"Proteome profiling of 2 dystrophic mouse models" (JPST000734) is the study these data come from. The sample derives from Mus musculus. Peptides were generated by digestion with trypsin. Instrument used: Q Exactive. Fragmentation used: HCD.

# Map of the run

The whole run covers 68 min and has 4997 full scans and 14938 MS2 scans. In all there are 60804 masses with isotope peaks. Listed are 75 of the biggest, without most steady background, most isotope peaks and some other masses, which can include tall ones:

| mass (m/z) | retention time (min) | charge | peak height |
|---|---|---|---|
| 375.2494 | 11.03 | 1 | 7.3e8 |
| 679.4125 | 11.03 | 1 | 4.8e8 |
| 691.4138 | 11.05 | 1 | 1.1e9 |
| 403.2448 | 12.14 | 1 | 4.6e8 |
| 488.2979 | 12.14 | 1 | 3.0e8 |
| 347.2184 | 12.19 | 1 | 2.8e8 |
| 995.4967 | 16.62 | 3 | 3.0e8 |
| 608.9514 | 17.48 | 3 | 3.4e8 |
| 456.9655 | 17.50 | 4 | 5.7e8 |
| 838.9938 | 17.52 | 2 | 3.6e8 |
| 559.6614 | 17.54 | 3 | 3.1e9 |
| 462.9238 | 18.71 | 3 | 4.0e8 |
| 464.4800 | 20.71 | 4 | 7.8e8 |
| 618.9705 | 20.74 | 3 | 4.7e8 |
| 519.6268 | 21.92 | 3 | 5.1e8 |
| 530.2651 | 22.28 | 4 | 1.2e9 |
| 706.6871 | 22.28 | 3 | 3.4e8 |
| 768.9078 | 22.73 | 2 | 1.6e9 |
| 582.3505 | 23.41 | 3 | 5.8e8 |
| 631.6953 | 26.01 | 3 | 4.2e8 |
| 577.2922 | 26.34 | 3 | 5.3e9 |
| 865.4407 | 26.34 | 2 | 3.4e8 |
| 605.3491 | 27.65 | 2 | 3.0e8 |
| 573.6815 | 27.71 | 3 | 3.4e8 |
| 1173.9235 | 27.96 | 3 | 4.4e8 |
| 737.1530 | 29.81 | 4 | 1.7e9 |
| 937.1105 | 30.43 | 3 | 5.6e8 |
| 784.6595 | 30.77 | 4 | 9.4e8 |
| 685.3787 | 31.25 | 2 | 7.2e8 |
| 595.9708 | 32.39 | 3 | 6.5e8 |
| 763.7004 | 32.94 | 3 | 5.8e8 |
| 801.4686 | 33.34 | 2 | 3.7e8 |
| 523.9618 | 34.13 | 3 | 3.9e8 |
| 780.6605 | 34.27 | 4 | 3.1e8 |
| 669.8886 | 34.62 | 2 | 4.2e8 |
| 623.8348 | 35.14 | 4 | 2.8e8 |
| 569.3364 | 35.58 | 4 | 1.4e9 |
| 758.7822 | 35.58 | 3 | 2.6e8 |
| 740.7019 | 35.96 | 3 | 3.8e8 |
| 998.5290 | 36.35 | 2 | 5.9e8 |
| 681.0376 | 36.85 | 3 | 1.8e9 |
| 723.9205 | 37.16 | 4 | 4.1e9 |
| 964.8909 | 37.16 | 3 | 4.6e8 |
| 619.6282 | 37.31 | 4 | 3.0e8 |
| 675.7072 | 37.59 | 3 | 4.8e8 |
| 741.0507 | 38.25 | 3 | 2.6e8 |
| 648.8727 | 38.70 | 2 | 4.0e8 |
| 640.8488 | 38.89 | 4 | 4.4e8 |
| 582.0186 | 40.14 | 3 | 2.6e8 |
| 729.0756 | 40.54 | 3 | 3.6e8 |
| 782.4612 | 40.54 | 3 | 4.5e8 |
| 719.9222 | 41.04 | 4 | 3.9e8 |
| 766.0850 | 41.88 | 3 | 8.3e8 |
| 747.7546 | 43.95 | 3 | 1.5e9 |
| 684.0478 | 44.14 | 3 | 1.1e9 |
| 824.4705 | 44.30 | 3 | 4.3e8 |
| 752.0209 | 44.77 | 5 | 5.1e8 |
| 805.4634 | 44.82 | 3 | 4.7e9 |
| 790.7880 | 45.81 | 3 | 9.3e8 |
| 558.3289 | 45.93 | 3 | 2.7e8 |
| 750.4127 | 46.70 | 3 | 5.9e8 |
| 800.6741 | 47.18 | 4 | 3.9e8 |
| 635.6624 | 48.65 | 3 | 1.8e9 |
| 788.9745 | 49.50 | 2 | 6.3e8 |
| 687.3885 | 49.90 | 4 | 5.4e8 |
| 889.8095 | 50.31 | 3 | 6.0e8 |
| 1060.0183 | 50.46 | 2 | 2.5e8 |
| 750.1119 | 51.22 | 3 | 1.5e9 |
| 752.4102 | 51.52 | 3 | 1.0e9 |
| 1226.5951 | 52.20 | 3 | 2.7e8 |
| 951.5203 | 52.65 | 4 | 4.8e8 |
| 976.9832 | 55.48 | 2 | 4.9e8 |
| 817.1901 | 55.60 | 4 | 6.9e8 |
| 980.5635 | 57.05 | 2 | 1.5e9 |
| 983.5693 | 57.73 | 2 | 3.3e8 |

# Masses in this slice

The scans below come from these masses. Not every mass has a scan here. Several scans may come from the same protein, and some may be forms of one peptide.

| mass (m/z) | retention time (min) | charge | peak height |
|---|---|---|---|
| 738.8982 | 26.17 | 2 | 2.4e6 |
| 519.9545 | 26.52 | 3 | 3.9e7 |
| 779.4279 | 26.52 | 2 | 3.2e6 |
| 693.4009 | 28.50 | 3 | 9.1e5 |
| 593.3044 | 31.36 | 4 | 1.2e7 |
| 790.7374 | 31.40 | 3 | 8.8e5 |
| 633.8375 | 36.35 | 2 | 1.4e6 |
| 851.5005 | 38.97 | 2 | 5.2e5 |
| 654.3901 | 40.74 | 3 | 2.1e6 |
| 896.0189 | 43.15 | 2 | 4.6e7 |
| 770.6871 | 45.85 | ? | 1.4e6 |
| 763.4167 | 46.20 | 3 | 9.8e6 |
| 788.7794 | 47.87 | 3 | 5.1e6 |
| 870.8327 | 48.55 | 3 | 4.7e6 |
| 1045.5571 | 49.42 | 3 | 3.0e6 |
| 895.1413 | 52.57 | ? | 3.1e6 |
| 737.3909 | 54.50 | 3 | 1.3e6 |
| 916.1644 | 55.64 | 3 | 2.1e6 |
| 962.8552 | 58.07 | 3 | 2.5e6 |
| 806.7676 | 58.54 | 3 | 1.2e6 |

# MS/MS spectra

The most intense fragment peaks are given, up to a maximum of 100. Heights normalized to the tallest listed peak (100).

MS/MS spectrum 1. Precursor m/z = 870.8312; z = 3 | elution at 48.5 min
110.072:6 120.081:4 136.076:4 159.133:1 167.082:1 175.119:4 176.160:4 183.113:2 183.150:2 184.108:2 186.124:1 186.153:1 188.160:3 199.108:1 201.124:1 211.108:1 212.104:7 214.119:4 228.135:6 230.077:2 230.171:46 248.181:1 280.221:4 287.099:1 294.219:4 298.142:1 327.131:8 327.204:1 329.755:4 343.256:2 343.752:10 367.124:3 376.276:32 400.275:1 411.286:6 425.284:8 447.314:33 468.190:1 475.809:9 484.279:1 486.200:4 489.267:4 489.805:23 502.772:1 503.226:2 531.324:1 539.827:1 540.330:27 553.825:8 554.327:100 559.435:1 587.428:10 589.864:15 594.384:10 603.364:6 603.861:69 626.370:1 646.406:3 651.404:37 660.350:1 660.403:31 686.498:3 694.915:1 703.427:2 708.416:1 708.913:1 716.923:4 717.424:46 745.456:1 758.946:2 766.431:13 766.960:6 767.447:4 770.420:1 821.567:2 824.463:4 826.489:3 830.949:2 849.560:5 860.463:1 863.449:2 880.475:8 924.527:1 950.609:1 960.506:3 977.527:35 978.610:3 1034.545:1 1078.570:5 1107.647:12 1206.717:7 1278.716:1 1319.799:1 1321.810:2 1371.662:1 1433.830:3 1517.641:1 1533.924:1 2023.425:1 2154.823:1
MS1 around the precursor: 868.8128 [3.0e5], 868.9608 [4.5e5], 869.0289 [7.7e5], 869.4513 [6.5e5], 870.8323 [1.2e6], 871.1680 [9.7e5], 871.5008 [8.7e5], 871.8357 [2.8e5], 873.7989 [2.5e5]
Candidates:
1) (+229.16)-K(+229.16)VYEEVLNVTPNDGFAK(+229.16) (99%)
From: Aspartyl/asparaginyl beta-hydroxylase (Asph, Q8BSY0)
Ions assigned: 120.081 imm. F; 136.076 imm. Y; 183.113 internal-VT-H2O; 184.108 internal-PN-CO; 186.124 internal-NV-CO; 199.108 internal-TP; 201.124 internal-VT; 212.104 internal-PN; 214.119 internal-NV; 228.135 internal-LN; 230.077 internal-ND; 230.171 tag ion; 287.099 internal-NDG; 294.219 b1²⁺; 327.131 internal-PND; 327.204 internal-VLN; 343.752 b2²⁺; 376.276 y1; 425.284 b3²⁺; 447.314 y2; 489.267 y7²⁺; 489.805 b4²⁺; 554.327 b5²⁺; 559.435 a1; 587.428 b1; 594.384 y3; 603.861 b6²⁺; 651.404 y4; 660.403 b7²⁺; 686.498 b2; 708.416 b8-H2O²⁺; 708.913 b8-NH3²⁺; 717.424 b8²⁺; 766.431 y5; 766.960 b9²⁺; 821.567 a3; 849.560 b3; 863.449 y6-NH3; 880.475 y6; 950.609 a4; 960.506 y7-NH3; 977.527 y7; 978.610 b4; 1078.570 y8; 1107.647 b5; 1206.717 b6; 1319.799 b7; 1433.830 b8

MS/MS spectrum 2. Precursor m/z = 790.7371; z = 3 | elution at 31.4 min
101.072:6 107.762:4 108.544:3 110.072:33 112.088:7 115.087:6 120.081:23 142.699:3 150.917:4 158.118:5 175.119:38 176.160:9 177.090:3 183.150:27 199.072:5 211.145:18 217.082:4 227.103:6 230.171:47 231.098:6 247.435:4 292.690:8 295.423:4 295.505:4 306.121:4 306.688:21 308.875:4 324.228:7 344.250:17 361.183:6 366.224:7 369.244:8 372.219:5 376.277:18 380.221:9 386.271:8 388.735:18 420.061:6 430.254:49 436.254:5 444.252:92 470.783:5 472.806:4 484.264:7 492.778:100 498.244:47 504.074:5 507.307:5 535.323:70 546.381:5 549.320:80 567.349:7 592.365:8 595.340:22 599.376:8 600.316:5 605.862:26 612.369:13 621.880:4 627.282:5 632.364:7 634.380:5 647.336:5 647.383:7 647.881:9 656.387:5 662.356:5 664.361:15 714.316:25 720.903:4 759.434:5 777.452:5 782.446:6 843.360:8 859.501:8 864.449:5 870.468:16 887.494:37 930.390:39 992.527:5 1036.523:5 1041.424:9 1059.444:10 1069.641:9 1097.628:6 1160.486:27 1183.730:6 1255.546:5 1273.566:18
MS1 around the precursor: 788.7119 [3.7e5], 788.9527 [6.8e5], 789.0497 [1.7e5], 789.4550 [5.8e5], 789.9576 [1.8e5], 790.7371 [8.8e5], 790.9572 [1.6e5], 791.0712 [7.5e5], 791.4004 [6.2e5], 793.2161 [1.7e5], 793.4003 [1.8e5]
Candidates:
1) (+229.16)-RPEFQPLLTESESEHGER (99%)
From: EPM2A-interacting protein 1 (Epm2aip1, Q8VEH5)
Ions assigned: 101.072 imm. Q; 110.072 imm. H; 112.088 imm. R-NH3; 120.081 imm. F; 175.119 y1; 183.150 internal-PL-CO; 199.072 internal-ES-H2O; 211.145 internal-PL; 217.082 internal-ES; 227.103 internal-PE; 230.171 tag ion; 231.098 internal-TE; 306.688 b3²⁺; 324.228 internal-PLL; 361.183 y3; 380.221 b4²⁺; 386.271 b1; 444.252 b5²⁺; 484.264 b6-NH3²⁺; 492.778 b6²⁺; 498.244 y4; 549.320 b7²⁺; 595.340 b3-NH3; 605.862 b8²⁺; 612.369 b3; 627.282 y5; 647.383 b9-H2O²⁺; 647.881 b9-H2O²⁺ iso1; 656.387 b9²⁺; 714.316 y6; 720.903 b10²⁺; 759.434 b4; 843.360 y7; 859.501 a5; 870.468 b5-NH3; 887.494 b5; 930.390 y8; 1041.424 y9-H2O; 1059.444 y9; 1069.641 a7; 1097.628 b7; 1160.486 y10; 1255.546 y11-H2O; 1273.566 y11

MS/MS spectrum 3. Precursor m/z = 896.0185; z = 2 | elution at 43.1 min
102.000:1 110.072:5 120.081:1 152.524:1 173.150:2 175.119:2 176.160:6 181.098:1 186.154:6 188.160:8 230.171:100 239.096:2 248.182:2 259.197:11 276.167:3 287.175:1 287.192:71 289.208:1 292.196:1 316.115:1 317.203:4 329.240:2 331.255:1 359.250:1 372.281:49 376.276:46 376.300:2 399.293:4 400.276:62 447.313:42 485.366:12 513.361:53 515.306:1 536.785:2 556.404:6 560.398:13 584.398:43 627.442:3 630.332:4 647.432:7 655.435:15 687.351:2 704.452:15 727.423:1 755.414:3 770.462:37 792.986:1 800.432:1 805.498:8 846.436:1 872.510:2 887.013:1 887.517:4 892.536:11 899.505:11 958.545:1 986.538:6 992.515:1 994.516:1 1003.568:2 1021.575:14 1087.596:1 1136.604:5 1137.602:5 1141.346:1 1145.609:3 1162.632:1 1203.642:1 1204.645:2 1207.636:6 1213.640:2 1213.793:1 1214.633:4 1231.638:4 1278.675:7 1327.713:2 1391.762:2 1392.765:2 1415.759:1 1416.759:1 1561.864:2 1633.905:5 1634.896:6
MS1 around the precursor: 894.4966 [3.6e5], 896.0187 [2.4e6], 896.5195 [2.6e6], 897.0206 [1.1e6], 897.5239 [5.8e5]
Candidates:
1) (+229.16)-GILAADESTGSIAK(+229.16) (99%)
From: Fructose-bisphosphate aldolase A (Aldoa, P05064)
Ions assigned: 230.171 tag ion; 259.197 a1; 287.192 b1; 316.115 internal-ADE; 359.250 y1-NH3; 372.281 a2; 376.276 y1; 400.276 b2; 447.313 y2; 485.366 a3; 513.361 b3; 556.404 a4; 560.398 y3; 584.398 b4; 627.442 a5; 647.432 y4; 655.435 b5; 704.452 y5; 770.462 b6; 805.498 y6; 887.013 precursor-H2O²⁺; 892.536 y7; 899.505 b7; 958.545 a8; 986.538 b8; 1003.568 y8-H2O; 1021.575 y8; 1136.604 y9; 1137.602 y9 iso1; 1203.642 a11; 1204.645 a11 iso1; 1207.636 y10; 1231.638 b11; 1278.675 y11; 1391.762 y12; 1392.765 y12 iso1; 1415.759 b13; 1416.759 b13 iso1

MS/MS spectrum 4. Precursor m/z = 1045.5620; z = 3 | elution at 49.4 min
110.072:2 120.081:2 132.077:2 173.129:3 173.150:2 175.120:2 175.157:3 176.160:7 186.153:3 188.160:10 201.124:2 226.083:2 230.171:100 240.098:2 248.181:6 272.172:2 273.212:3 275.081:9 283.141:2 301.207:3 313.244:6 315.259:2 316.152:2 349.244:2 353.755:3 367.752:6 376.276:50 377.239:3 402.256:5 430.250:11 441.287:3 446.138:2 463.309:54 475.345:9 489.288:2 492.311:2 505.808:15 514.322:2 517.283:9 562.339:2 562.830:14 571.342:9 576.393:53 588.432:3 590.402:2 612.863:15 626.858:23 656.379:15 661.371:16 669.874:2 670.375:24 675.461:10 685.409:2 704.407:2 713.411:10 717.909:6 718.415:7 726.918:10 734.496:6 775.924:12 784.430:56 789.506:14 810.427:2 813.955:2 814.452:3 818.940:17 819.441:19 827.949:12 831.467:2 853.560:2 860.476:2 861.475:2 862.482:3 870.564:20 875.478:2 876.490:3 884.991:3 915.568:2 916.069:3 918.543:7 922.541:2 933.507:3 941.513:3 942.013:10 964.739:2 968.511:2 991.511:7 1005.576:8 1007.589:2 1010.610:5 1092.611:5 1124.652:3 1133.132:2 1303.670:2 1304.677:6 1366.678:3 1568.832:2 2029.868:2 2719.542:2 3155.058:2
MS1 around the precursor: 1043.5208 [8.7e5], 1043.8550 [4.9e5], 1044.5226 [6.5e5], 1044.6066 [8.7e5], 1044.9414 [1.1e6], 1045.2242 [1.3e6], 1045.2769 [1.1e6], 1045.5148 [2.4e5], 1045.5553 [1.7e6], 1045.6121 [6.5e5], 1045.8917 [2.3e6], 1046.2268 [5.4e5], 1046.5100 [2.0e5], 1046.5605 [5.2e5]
Candidates:
1) (+229.16)-FK(+229.16)FENQSLDSINC(+57.02)SSENVLSK(+229.16) isolated at M+1 (99%)
From: Xin actin-binding repeat-containing protein 2 (Xirp2, Q4U4S6)
Ions assigned: 120.081 imm. F; 173.129 internal-SL-CO; 201.124 internal-SL; 230.171 tag ion; 275.081 internal-NC(+57.02); 316.152 internal-SLD; 349.244 a1; 367.752 b2²⁺; 376.276 y1; 377.239 b1; 441.287 b3²⁺; 463.309 y2; 505.808 b4²⁺; 562.830 b5²⁺; 576.393 y3; 626.858 b6²⁺; 661.371 b7-H2O²⁺; 670.375 b7²⁺; 675.461 y4; 717.909 b8-H2O²⁺; 718.415 b8-H2O²⁺ iso1; 726.918 b8²⁺; 734.496 b2; 775.924 b9-NH3²⁺; 784.430 b9²⁺; 789.506 y5; 818.940 b10-H2O²⁺; 819.441 b10-NH3²⁺; 827.949 b10²⁺; 875.478 b11-H2O²⁺; 918.543 y6; 941.513 b12²⁺; 942.013 b12²⁺ iso1; 1005.576 y7; 1010.610 b4; 1092.611 y8; 1124.652 b5; 1366.678 y10

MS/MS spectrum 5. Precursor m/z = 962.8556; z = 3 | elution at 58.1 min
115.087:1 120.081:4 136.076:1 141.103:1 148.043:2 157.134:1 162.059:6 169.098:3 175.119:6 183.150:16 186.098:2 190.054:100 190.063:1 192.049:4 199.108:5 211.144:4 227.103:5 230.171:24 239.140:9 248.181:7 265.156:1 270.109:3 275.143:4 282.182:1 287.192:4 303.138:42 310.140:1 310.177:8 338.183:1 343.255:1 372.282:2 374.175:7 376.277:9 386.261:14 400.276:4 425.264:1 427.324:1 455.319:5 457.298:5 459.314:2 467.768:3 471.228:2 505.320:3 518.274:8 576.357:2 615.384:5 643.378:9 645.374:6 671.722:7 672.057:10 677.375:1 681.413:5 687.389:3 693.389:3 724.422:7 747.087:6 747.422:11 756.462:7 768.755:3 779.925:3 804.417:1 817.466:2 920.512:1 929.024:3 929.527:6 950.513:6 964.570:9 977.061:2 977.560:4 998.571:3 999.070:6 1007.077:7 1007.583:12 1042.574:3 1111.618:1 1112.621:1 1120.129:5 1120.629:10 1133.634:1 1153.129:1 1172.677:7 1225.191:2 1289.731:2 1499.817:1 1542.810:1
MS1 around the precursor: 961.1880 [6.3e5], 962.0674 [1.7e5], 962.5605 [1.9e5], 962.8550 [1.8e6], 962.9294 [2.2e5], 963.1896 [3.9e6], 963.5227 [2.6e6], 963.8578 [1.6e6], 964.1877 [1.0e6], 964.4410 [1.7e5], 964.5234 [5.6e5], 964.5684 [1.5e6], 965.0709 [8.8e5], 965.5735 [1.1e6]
Candidates:
1) (+42.01)-M(+15.99)LAPIPEPK(+229.16)PGDLIEIFRPM(+15.99)YR (90%)
From: Phospholipase A and acyltransferase 3 (Plaat3, Q8R3U1)
Ions assigned: 120.081 imm. F; 136.076 imm. Y; 162.059 a1; 175.119 y1; 190.054 b1; 230.171 tag ion; 239.140 b2-CH4SO; 270.109 internal-PGD; 275.143 a2; 282.182 internal-LAP; 303.138 b2; 310.177 b3-CH4SO; 338.183 y2; 374.175 b3; 471.228 b4; 518.274 y4-CH4SO; 645.374 y10-CH4SO²⁺; 677.375 y10²⁺; 681.413 internal-PEPK(+229.16); 724.422 internal-PK(+229.16)PGD; 1289.731 y10-CH4SO

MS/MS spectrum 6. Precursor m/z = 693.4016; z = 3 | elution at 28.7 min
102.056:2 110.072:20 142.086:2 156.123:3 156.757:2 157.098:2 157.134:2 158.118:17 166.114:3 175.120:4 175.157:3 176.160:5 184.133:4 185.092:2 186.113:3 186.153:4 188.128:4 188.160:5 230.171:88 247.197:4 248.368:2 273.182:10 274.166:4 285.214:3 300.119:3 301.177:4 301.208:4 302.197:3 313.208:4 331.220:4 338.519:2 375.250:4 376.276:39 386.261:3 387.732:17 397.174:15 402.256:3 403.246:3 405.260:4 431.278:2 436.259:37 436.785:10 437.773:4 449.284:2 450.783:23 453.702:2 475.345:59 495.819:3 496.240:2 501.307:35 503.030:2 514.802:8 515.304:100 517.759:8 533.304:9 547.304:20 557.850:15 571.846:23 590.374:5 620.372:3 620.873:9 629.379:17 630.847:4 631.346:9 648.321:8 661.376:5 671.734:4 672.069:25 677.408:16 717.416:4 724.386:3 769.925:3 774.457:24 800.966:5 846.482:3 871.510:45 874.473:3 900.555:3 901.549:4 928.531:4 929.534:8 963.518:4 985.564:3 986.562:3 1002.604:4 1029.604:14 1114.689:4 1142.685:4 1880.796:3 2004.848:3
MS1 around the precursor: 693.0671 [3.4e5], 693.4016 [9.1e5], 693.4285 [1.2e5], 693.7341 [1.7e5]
Candidates:
1) (+229.16)-M(+15.99)TK(+229.16)EEIPPSDVK(+229.16) isolated at M+1 (98%)
From: Xin actin-binding repeat-containing protein 2 (Xirp2, Q4U4S6)
Ions assigned: 102.056 imm. E; 230.171 tag ion; 300.119 internal-PSD; 376.276 y1; 387.732 y5²⁺; 397.174 internal-PPSD; 436.259 y6²⁺; 475.345 y2; 496.240 internal-PPSDV; 547.304 b5²⁺; 590.374 y3; 671.734 precursor-CH4SO³⁺; 672.069 precursor-CH4SO³⁺ iso1; 677.408 y4; 774.457 y5; 871.510 y6; 900.555 b4-CH4SO; 1029.604 b5-CH4SO; 1142.685 b6-CH4SO

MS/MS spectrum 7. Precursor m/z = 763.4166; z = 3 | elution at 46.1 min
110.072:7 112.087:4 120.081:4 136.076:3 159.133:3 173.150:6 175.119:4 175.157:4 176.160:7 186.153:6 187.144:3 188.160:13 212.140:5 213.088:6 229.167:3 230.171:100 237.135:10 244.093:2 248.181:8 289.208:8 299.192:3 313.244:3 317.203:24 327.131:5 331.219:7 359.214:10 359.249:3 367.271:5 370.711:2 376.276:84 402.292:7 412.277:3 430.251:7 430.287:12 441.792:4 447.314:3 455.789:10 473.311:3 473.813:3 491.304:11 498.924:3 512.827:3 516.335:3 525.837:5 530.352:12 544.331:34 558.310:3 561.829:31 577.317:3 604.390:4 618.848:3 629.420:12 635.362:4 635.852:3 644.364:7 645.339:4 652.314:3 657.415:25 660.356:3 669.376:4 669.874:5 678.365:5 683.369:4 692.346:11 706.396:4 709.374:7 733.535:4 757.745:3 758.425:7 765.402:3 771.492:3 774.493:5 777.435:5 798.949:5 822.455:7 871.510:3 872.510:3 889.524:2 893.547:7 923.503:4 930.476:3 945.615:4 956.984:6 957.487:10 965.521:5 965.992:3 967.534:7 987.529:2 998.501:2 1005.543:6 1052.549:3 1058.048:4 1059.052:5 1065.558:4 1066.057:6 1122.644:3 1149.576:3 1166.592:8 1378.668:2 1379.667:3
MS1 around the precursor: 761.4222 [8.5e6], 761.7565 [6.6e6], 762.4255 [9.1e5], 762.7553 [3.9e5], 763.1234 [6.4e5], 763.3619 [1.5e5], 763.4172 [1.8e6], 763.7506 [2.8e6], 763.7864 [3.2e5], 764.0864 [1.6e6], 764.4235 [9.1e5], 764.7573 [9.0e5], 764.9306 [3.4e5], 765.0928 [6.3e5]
Candidates:
1) (+229.16)-SINLPRPDNETLW(+31.99)DK(+229.16) (90%)
From: Phosphorylase b kinase regulatory subunit beta (Phkb, Q7TSH2)
Ions assigned: 112.087 imm. R-NH3; 213.088 internal-PD; 230.171 tag ion; 244.093 internal-NE; 289.208 a1; 317.203 b1; 327.131 internal-PDN; 359.249 y1-NH3; 376.276 y1; 402.292 a2; 412.277 b2-H2O; 430.287 b2; 455.789 b6²⁺; 491.304 y2; 516.335 a3; 544.331 b3; 561.829 b8²⁺; 618.848 b9²⁺; 629.420 a4; 657.415 b4; 683.369 b10²⁺; 692.346 y3-NH3; 709.374 y3; 757.745 precursor-NH3³⁺; 822.455 y4; 893.547 b6-NH3; 923.503 y5; 956.984 b14²⁺; 957.487 b14²⁺ iso1; 1052.549 y6; 1122.644 b8; 1166.592 y7; 1378.668 y9; 1379.667 y9 iso1

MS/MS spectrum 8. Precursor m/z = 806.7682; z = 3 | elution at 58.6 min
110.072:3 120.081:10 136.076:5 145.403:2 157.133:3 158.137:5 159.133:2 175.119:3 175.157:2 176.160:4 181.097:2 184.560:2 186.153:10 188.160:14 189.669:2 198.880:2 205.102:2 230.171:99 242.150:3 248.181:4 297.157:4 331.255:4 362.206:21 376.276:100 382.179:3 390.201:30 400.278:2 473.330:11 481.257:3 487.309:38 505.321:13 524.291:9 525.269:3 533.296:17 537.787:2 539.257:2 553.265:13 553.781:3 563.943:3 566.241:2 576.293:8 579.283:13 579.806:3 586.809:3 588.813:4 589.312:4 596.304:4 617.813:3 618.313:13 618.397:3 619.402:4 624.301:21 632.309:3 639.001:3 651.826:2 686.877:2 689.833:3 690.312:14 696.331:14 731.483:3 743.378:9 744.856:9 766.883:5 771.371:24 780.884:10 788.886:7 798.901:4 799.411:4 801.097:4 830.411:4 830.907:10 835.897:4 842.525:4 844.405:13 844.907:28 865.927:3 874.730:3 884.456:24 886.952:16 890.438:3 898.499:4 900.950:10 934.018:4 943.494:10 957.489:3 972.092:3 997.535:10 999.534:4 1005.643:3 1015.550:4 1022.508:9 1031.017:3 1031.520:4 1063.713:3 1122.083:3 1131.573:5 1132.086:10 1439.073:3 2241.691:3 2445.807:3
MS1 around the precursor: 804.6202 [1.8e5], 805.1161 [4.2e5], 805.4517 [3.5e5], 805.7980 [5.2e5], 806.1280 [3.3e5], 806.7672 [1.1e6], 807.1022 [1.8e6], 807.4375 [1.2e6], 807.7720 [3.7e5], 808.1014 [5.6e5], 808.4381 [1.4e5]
Candidates: unassigned

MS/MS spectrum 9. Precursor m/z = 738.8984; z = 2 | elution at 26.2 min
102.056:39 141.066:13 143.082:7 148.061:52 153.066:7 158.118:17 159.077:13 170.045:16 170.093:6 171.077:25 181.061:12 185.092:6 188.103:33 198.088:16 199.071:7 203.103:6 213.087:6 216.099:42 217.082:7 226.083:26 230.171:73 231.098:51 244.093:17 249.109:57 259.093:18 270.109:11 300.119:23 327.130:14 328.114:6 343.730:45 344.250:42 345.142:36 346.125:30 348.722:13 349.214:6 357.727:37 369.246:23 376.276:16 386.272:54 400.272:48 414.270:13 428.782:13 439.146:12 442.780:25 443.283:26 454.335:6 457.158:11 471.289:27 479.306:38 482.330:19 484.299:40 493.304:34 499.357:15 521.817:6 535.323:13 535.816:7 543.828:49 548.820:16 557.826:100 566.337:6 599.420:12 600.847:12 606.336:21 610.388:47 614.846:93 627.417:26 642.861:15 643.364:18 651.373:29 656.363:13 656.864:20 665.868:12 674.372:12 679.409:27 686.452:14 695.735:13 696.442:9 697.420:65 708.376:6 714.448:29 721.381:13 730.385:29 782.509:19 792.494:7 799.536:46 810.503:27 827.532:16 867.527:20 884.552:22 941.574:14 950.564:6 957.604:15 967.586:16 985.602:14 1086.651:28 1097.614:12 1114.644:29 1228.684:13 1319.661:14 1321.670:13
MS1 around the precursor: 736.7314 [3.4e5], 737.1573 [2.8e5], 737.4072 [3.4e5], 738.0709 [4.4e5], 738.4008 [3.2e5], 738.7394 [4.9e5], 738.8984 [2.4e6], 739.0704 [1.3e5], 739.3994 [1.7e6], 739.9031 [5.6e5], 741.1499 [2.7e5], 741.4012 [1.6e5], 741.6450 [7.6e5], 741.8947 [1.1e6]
Candidates:
1) (+229.16)-RLQSIGTENTE (99%)
From: Fructose-bisphosphate aldolase A (Aldoa, P05064)
Ions assigned: 102.056 imm. E; 141.066 internal-GT-H2O; 148.061 y1; 159.077 internal-GT; 188.103 internal-QS-CO; 198.088 internal-QS-H2O; 216.099 internal-QS; 226.083 internal-EN-H2O; 230.171 tag ion; 231.098 y2-H2O; 244.093 internal-EN; 249.109 y2; 345.142 y3-H2O; 346.125 y3-NH3; 386.272 b1; 414.270 b5²⁺; 442.780 b6²⁺; 443.283 b6²⁺ iso1; 482.330 b2-NH3; 484.299 b7-H2O²⁺; 493.304 b7²⁺; 499.357 b2; 548.820 b8-H2O²⁺; 557.826 b8²⁺; 599.420 a3; 606.336 b9-NH3²⁺; 610.388 b3-NH3; 614.846 b9²⁺; 627.417 b3; 656.363 b10-H2O²⁺; 656.864 b10-NH3²⁺; 686.452 a4; 696.442 b4-H2O; 697.420 b4-NH3; 714.448 b4; 730.385 precursor-NH3²⁺; 799.536 a5; 810.503 b5-NH3; 827.532 b5; 867.527 b6-NH3; 884.552 b6; 957.604 a7; 967.586 b7-H2O; 985.602 b7; 1086.651 a8; 1097.614 b8-NH3; 1114.644 b8; 1228.684 b9

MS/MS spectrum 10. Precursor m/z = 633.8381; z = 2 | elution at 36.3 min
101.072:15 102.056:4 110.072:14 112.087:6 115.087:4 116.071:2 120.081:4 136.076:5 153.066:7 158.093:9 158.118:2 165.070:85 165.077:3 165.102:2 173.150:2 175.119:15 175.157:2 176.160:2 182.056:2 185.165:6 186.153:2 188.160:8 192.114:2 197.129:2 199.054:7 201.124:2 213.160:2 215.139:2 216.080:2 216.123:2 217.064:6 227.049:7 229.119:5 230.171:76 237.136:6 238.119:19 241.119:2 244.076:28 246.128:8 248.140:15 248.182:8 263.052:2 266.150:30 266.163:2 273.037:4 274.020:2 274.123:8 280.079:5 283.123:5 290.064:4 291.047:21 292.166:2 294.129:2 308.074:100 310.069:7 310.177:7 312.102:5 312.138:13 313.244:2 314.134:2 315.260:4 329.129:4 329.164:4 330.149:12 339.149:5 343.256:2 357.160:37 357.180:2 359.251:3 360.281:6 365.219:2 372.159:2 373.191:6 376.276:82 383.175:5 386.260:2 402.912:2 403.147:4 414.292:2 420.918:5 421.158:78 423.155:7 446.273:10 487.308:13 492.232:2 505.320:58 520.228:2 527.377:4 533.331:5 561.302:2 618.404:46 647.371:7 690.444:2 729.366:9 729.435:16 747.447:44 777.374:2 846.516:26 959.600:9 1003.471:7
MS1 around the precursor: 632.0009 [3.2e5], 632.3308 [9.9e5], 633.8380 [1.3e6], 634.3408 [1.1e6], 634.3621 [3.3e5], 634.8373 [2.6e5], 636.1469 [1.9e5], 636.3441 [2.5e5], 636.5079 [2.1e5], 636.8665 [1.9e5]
Candidates:
1) M(+15.99)C(+57.02)LVEIEK(+229.16) (99%)
From: NADH-ubiquinone oxidoreductase 75 kDa subunit, mitochondrial (Ndufs1, Q91VD9)
Ions assigned: 102.056 imm. E; 185.165 internal-LV-CO; 201.124 internal-VE-CO; 213.160 internal-LV; 229.119 internal-VE; 230.171 tag ion; 244.076 b2-CH4SO; 246.128 internal-C(+57.02)L-CO; 274.123 internal-C(+57.02)L; 280.079 a2; 290.064 b2-H2O; 308.074 b2; 357.160 b3-CH4SO; 359.251 y1-NH3; 365.219 y4-H2O²⁺; 373.191 internal-C(+57.02)LV; 376.276 y1; 403.147 b3-H2O; 421.158 b3; 487.308 y2-H2O; 492.232 a4; 505.320 y2; 520.228 b4; 618.404 y3; 729.435 y4-H2O; 747.447 y4; 846.516 y5; 959.600 y6

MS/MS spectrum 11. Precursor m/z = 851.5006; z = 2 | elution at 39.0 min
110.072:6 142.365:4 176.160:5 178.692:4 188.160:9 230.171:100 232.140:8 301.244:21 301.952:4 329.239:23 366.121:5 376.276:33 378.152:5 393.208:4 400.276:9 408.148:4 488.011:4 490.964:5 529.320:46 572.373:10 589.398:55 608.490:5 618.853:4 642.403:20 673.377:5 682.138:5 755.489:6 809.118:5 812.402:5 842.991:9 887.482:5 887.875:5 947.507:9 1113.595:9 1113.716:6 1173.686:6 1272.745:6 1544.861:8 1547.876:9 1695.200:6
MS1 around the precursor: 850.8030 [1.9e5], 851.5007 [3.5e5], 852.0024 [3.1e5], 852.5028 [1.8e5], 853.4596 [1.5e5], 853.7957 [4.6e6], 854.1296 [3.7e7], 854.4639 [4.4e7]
Candidates:
1) (+229.16)-VAELLGEGDGRK(+229.16) (99%)
From: Kinesin light chain 4 (Klc4, Q9DBS5)
Ions assigned: 230.171 tag ion; 301.244 a1; 329.239 b1; 376.276 y1; 400.276 b2; 529.320 b3; 572.373 y3-NH3; 589.398 y3; 642.403 b4; 755.489 b5; 842.991 precursor-NH3²⁺; 947.507 y7; 1113.595 b9; 1173.686 y9

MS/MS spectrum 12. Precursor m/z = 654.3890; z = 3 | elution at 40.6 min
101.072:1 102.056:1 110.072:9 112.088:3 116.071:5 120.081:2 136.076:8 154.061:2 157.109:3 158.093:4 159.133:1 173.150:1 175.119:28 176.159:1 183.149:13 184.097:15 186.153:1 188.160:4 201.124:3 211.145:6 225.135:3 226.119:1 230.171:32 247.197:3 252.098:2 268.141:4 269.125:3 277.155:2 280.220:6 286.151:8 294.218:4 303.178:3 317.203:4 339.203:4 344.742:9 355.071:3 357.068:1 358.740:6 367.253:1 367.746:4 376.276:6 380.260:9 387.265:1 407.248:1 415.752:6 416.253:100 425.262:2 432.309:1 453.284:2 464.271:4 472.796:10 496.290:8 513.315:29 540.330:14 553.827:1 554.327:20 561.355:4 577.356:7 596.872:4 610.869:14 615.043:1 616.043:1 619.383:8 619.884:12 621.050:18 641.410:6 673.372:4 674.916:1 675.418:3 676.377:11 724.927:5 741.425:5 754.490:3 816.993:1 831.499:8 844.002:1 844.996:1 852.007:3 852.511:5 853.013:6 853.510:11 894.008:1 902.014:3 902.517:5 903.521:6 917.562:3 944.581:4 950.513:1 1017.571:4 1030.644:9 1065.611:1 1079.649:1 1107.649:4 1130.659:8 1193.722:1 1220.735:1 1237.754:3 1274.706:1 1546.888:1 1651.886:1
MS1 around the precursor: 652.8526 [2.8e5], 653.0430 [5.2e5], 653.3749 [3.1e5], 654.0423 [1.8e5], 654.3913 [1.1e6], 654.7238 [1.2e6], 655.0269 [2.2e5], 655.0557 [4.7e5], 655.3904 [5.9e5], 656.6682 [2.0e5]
Candidates:
1) (+229.16)-K(+229.16)EDLYLK(+100.02)PIQR (90%)
From: Elongation factor 2 (Eef2, P58252)
Ions assigned: 101.072 imm. Q; 102.056 imm. E; 112.088 imm. R-NH3; 136.076 imm. Y; 157.109 y1-H2O; 158.093 y1-NH3; 175.119 y1; 183.149 internal-PI-CO; 211.145 internal-PI; 230.171 tag ion; 277.155 internal-LY; 286.151 y2-NH3; 294.218 b1²⁺; 303.178 y2; 339.203 internal-PIQ; 358.740 b2²⁺; 407.248 b3-H2O²⁺; 416.253 b3²⁺; 472.796 b4²⁺; 496.290 y4-NH3; 513.315 y4; 554.327 b5²⁺; 610.869 b6²⁺; 724.927 b7²⁺; 741.425 y5; 831.499 b3; 944.581 b4; 1017.571 y7; 1079.649 a5; 1107.649 b5; 1130.659 y8; 1220.735 b6

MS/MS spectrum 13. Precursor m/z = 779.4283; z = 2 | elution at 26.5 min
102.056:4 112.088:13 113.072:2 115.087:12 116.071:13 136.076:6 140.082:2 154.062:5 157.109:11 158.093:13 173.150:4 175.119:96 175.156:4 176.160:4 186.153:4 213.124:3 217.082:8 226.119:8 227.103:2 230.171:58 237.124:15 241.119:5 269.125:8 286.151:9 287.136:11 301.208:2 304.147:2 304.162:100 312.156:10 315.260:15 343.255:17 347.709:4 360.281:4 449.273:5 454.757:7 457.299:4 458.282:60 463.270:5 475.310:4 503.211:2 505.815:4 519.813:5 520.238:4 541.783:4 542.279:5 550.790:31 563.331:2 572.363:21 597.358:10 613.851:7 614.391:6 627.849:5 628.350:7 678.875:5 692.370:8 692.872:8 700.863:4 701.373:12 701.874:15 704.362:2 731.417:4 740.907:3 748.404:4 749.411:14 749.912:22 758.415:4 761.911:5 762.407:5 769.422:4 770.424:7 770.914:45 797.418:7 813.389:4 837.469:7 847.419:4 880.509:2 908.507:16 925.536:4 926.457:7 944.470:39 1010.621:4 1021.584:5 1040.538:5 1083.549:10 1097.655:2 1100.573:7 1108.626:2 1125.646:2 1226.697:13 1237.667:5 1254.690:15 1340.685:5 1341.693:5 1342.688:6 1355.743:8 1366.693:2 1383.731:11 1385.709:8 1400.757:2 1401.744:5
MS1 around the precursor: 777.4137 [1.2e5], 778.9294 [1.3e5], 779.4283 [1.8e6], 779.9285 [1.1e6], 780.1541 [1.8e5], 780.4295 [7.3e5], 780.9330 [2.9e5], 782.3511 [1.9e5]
Candidates:
1) (+229.16)-IDRPE(+14.02)AISEER (90%)
From: Small COPII coat GTPase SAR1B (Sar1b, Q9CQC9)
Ions assigned: 102.056 imm. E; 112.088 imm. R-NH3; 157.109 y1-H2O; 158.093 y1-NH3; 175.119 y1; 213.124 internal-PE(+14.02)-CO; 217.082 internal-SE; 230.171 tag ion; 241.119 internal-PE(+14.02); 286.151 y2-H2O; 287.136 y2-NH3; 304.162 y2; 312.156 internal-PE(+14.02)A; 315.260 a1; 343.255 b1; 454.757 b6-NH3²⁺; 458.282 b2; 463.270 b6²⁺; 503.211 y4-NH3; 519.813 b7²⁺; 520.238 y4; 541.783 y9-H2O²⁺; 542.279 y9-NH3²⁺; 550.790 y9²⁺; 563.331 b8²⁺; 597.358 b3-NH3; 627.849 b9²⁺; 628.350 b9²⁺ iso1; 692.370 b10²⁺; 692.872 b10²⁺ iso1; 704.362 y6; 770.424 precursor-H2O²⁺; 770.914 precursor-NH3²⁺; 837.469 b5-NH3; 847.419 y7; 908.507 b6-NH3; 925.536 b6; 926.457 y8-H2O; 944.470 y8; 1021.584 b7-NH3; 1083.549 y9-NH3; 1097.655 a8; 1100.573 y9; 1108.626 b8-NH3; 1125.646 b8; 1226.697 a9; 1237.667 b9-NH3; 1254.690 b9; 1355.743 a10; 1383.731 b10

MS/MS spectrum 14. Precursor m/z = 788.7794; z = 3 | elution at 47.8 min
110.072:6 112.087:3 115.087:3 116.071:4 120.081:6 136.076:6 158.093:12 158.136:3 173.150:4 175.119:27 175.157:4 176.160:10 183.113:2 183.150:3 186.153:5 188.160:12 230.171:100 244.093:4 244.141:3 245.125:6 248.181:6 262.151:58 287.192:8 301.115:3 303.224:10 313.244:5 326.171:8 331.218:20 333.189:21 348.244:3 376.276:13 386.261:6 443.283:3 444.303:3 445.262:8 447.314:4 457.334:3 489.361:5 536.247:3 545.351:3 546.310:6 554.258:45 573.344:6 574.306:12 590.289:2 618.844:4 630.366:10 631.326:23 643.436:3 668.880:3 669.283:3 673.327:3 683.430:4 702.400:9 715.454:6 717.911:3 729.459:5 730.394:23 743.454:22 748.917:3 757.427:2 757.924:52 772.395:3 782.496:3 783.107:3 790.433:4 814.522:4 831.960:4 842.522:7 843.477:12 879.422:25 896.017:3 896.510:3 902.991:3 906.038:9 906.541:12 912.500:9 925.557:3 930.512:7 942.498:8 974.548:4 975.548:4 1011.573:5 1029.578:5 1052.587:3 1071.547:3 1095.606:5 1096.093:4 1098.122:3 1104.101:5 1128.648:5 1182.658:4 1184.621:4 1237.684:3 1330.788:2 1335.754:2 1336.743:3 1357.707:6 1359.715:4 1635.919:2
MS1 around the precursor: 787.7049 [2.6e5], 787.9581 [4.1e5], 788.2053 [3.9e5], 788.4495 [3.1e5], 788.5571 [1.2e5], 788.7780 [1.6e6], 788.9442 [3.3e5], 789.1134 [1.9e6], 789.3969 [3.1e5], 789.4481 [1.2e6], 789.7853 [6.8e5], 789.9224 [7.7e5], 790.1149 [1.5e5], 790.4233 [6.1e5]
Candidates:
1) (+229.16)-TNEGVLSVVK(+229.16)PLDYESR (99%)
From: Cadherin-15 (Cdh15, P33146)
Ions assigned: 112.087 imm. R-NH3; 136.076 imm. Y; 158.093 y1-NH3; 175.119 y1; 230.171 tag ion; 244.093 internal-NE; 244.141 y2-H2O; 245.125 y2-NH3; 262.151 y2; 301.115 internal-NEG; 303.224 a1; 326.171 internal-PLD; 331.218 b1; 445.262 b2; 457.334 internal-VK(+229.16); 536.247 y4-H2O; 546.310 a3; 554.258 y4; 574.306 b3; 618.844 y8²⁺; 631.326 b4; 643.436 internal-SVVK(+229.16); 669.283 y5; 683.430 internal-K(+229.16)PLD; 702.400 a5; 717.911 y10²⁺; 730.394 b5; 743.454 b10²⁺; 783.107 precursor-NH3³⁺; 843.477 b6; 879.422 y7; 896.017 y14²⁺; 906.038 b13²⁺; 906.541 b13²⁺ iso1; 912.500 b7-H2O; 930.512 b7; 1011.573 b8-H2O; 1029.578 b8; 1095.606 b16²⁺; 1128.648 b9; 1182.658 precursor²⁺; 1335.754 y9

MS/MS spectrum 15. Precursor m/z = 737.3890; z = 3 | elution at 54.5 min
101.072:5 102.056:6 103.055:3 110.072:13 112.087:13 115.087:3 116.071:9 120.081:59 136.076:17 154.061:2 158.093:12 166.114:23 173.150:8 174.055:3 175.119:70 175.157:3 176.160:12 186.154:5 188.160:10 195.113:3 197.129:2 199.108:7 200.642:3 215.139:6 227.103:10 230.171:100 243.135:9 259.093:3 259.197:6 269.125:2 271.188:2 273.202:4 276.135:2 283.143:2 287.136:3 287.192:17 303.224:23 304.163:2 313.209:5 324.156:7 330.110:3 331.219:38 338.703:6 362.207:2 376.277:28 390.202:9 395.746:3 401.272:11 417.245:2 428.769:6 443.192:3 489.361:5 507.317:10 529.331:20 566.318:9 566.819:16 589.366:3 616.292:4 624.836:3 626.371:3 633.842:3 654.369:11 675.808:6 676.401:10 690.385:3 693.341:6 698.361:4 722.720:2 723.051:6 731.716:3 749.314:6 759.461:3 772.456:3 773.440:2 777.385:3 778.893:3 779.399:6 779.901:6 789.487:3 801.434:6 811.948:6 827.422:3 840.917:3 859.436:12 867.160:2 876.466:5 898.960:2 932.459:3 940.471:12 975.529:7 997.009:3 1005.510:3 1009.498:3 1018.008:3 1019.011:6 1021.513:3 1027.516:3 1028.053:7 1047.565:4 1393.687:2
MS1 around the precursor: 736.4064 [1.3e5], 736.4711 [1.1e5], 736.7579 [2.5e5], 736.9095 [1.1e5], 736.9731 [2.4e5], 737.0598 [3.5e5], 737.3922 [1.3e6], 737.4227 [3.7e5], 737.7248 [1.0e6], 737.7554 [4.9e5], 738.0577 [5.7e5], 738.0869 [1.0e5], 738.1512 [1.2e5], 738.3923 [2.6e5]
Candidates:
1) (+229.16)-TPPEFYDRVW(+31.99)QILER (75%)
From: Phosphorylase b kinase regulatory subunit beta (Phkb, Q7TSH2), if the peptide is right
Ions assigned: 101.072 imm. Q; 102.056 imm. E; 112.087 imm. R-NH3; 120.081 imm. F; 136.076 imm. Y; 158.093 y1-NH3; 175.119 y1; 230.171 tag ion; 287.136 y2-NH3; 303.224 a1; 304.163 y2; 324.156 internal-PPE; 331.219 b1; 417.245 y3; 507.317 b3-H2O; 566.318 y8²⁺; 626.371 a4; 654.369 b4; 731.716 precursor-NH3³⁺; 749.314 internal-PPEFYD; 773.440 a5; 778.893 y11²⁺; 801.434 b5; 840.917 b11²⁺; 859.436 y6-NH3; 876.466 y6; 940.471 y14²⁺; 975.529 y7

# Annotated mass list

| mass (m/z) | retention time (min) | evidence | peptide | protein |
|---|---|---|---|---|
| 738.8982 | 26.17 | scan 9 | (+229.16)-RLQSIGTENTE | Aldoa |
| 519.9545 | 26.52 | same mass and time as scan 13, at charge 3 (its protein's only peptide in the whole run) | (+229.16)-IDRPE(+14.02)AISEER | Sar1b (rests on one peptide) |
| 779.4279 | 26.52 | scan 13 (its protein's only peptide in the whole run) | (+229.16)-IDRPE(+14.02)AISEER | Sar1b (rests on one peptide) |
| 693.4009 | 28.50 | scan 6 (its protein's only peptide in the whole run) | (+229.16)-M(+15.99)TK(+229.16)EEIPPSDVK(+229.16) isolated at M+1 | Xirp2 (rests on one peptide) |
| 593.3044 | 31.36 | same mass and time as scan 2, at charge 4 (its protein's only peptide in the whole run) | (+229.16)-RPEFQPLLTESESEHGER | Epm2aip1 (rests on one peptide) |
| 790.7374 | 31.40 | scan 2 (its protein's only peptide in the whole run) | (+229.16)-RPEFQPLLTESESEHGER | Epm2aip1 (rests on one peptide) |
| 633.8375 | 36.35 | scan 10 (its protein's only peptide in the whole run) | M(+15.99)C(+57.02)LVEIEK(+229.16) | Ndufs1 (rests on one peptide) |
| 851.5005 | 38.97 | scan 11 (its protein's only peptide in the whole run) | (+229.16)-VAELLGEGDGRK(+229.16) | Klc4 (rests on one peptide) |
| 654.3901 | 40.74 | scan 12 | (+229.16)-K(+229.16)EDLYLK(+100.02)PIQR | Eef2 |
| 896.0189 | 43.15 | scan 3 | (+229.16)-GILAADESTGSIAK(+229.16) | Aldoa |
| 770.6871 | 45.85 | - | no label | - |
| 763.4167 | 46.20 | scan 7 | (+229.16)-SINLPRPDNETLW(+31.99)DK(+229.16) | Phkb |
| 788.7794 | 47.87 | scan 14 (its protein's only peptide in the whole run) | (+229.16)-TNEGVLSVVK(+229.16)PLDYESR | Cdh15 (rests on one peptide) |
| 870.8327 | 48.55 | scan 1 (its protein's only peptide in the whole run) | (+229.16)-K(+229.16)VYEEVLNVTPNDGFAK(+229.16) | Asph (rests on one peptide) |
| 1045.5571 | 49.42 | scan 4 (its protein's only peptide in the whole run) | (+229.16)-FK(+229.16)FENQSLDSINC(+57.02)SSENVLSK(+229.16) isolated at M+1 | Xirp2 (rests on one peptide) |
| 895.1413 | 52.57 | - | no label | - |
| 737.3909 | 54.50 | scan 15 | (+229.16)-TPPEFYDRVW(+31.99)QILER (uncertain) | Phkb, if the peptide is right |
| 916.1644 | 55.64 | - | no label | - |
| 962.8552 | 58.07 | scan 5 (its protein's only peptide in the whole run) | (+42.01)-M(+15.99)LAPIPEPK(+229.16)PGDLIEIFRPM(+15.99)YR | Plaat3 (rests on one peptide) |
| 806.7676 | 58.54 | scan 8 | no label | - |

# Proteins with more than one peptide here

- Scans 3 and 9: 2 peptides of Fructose-bisphosphate aldolase A (Aldoa, P05064). These scans cover residues 29-53 of its 364 residues.
- Scans 4 and 6: 2 peptides of Xin actin-binding repeat-containing protein 2 (Xirp2, Q4U4S6). These scans cover residues 974-994 and 1283-1294 of its 3784 residues.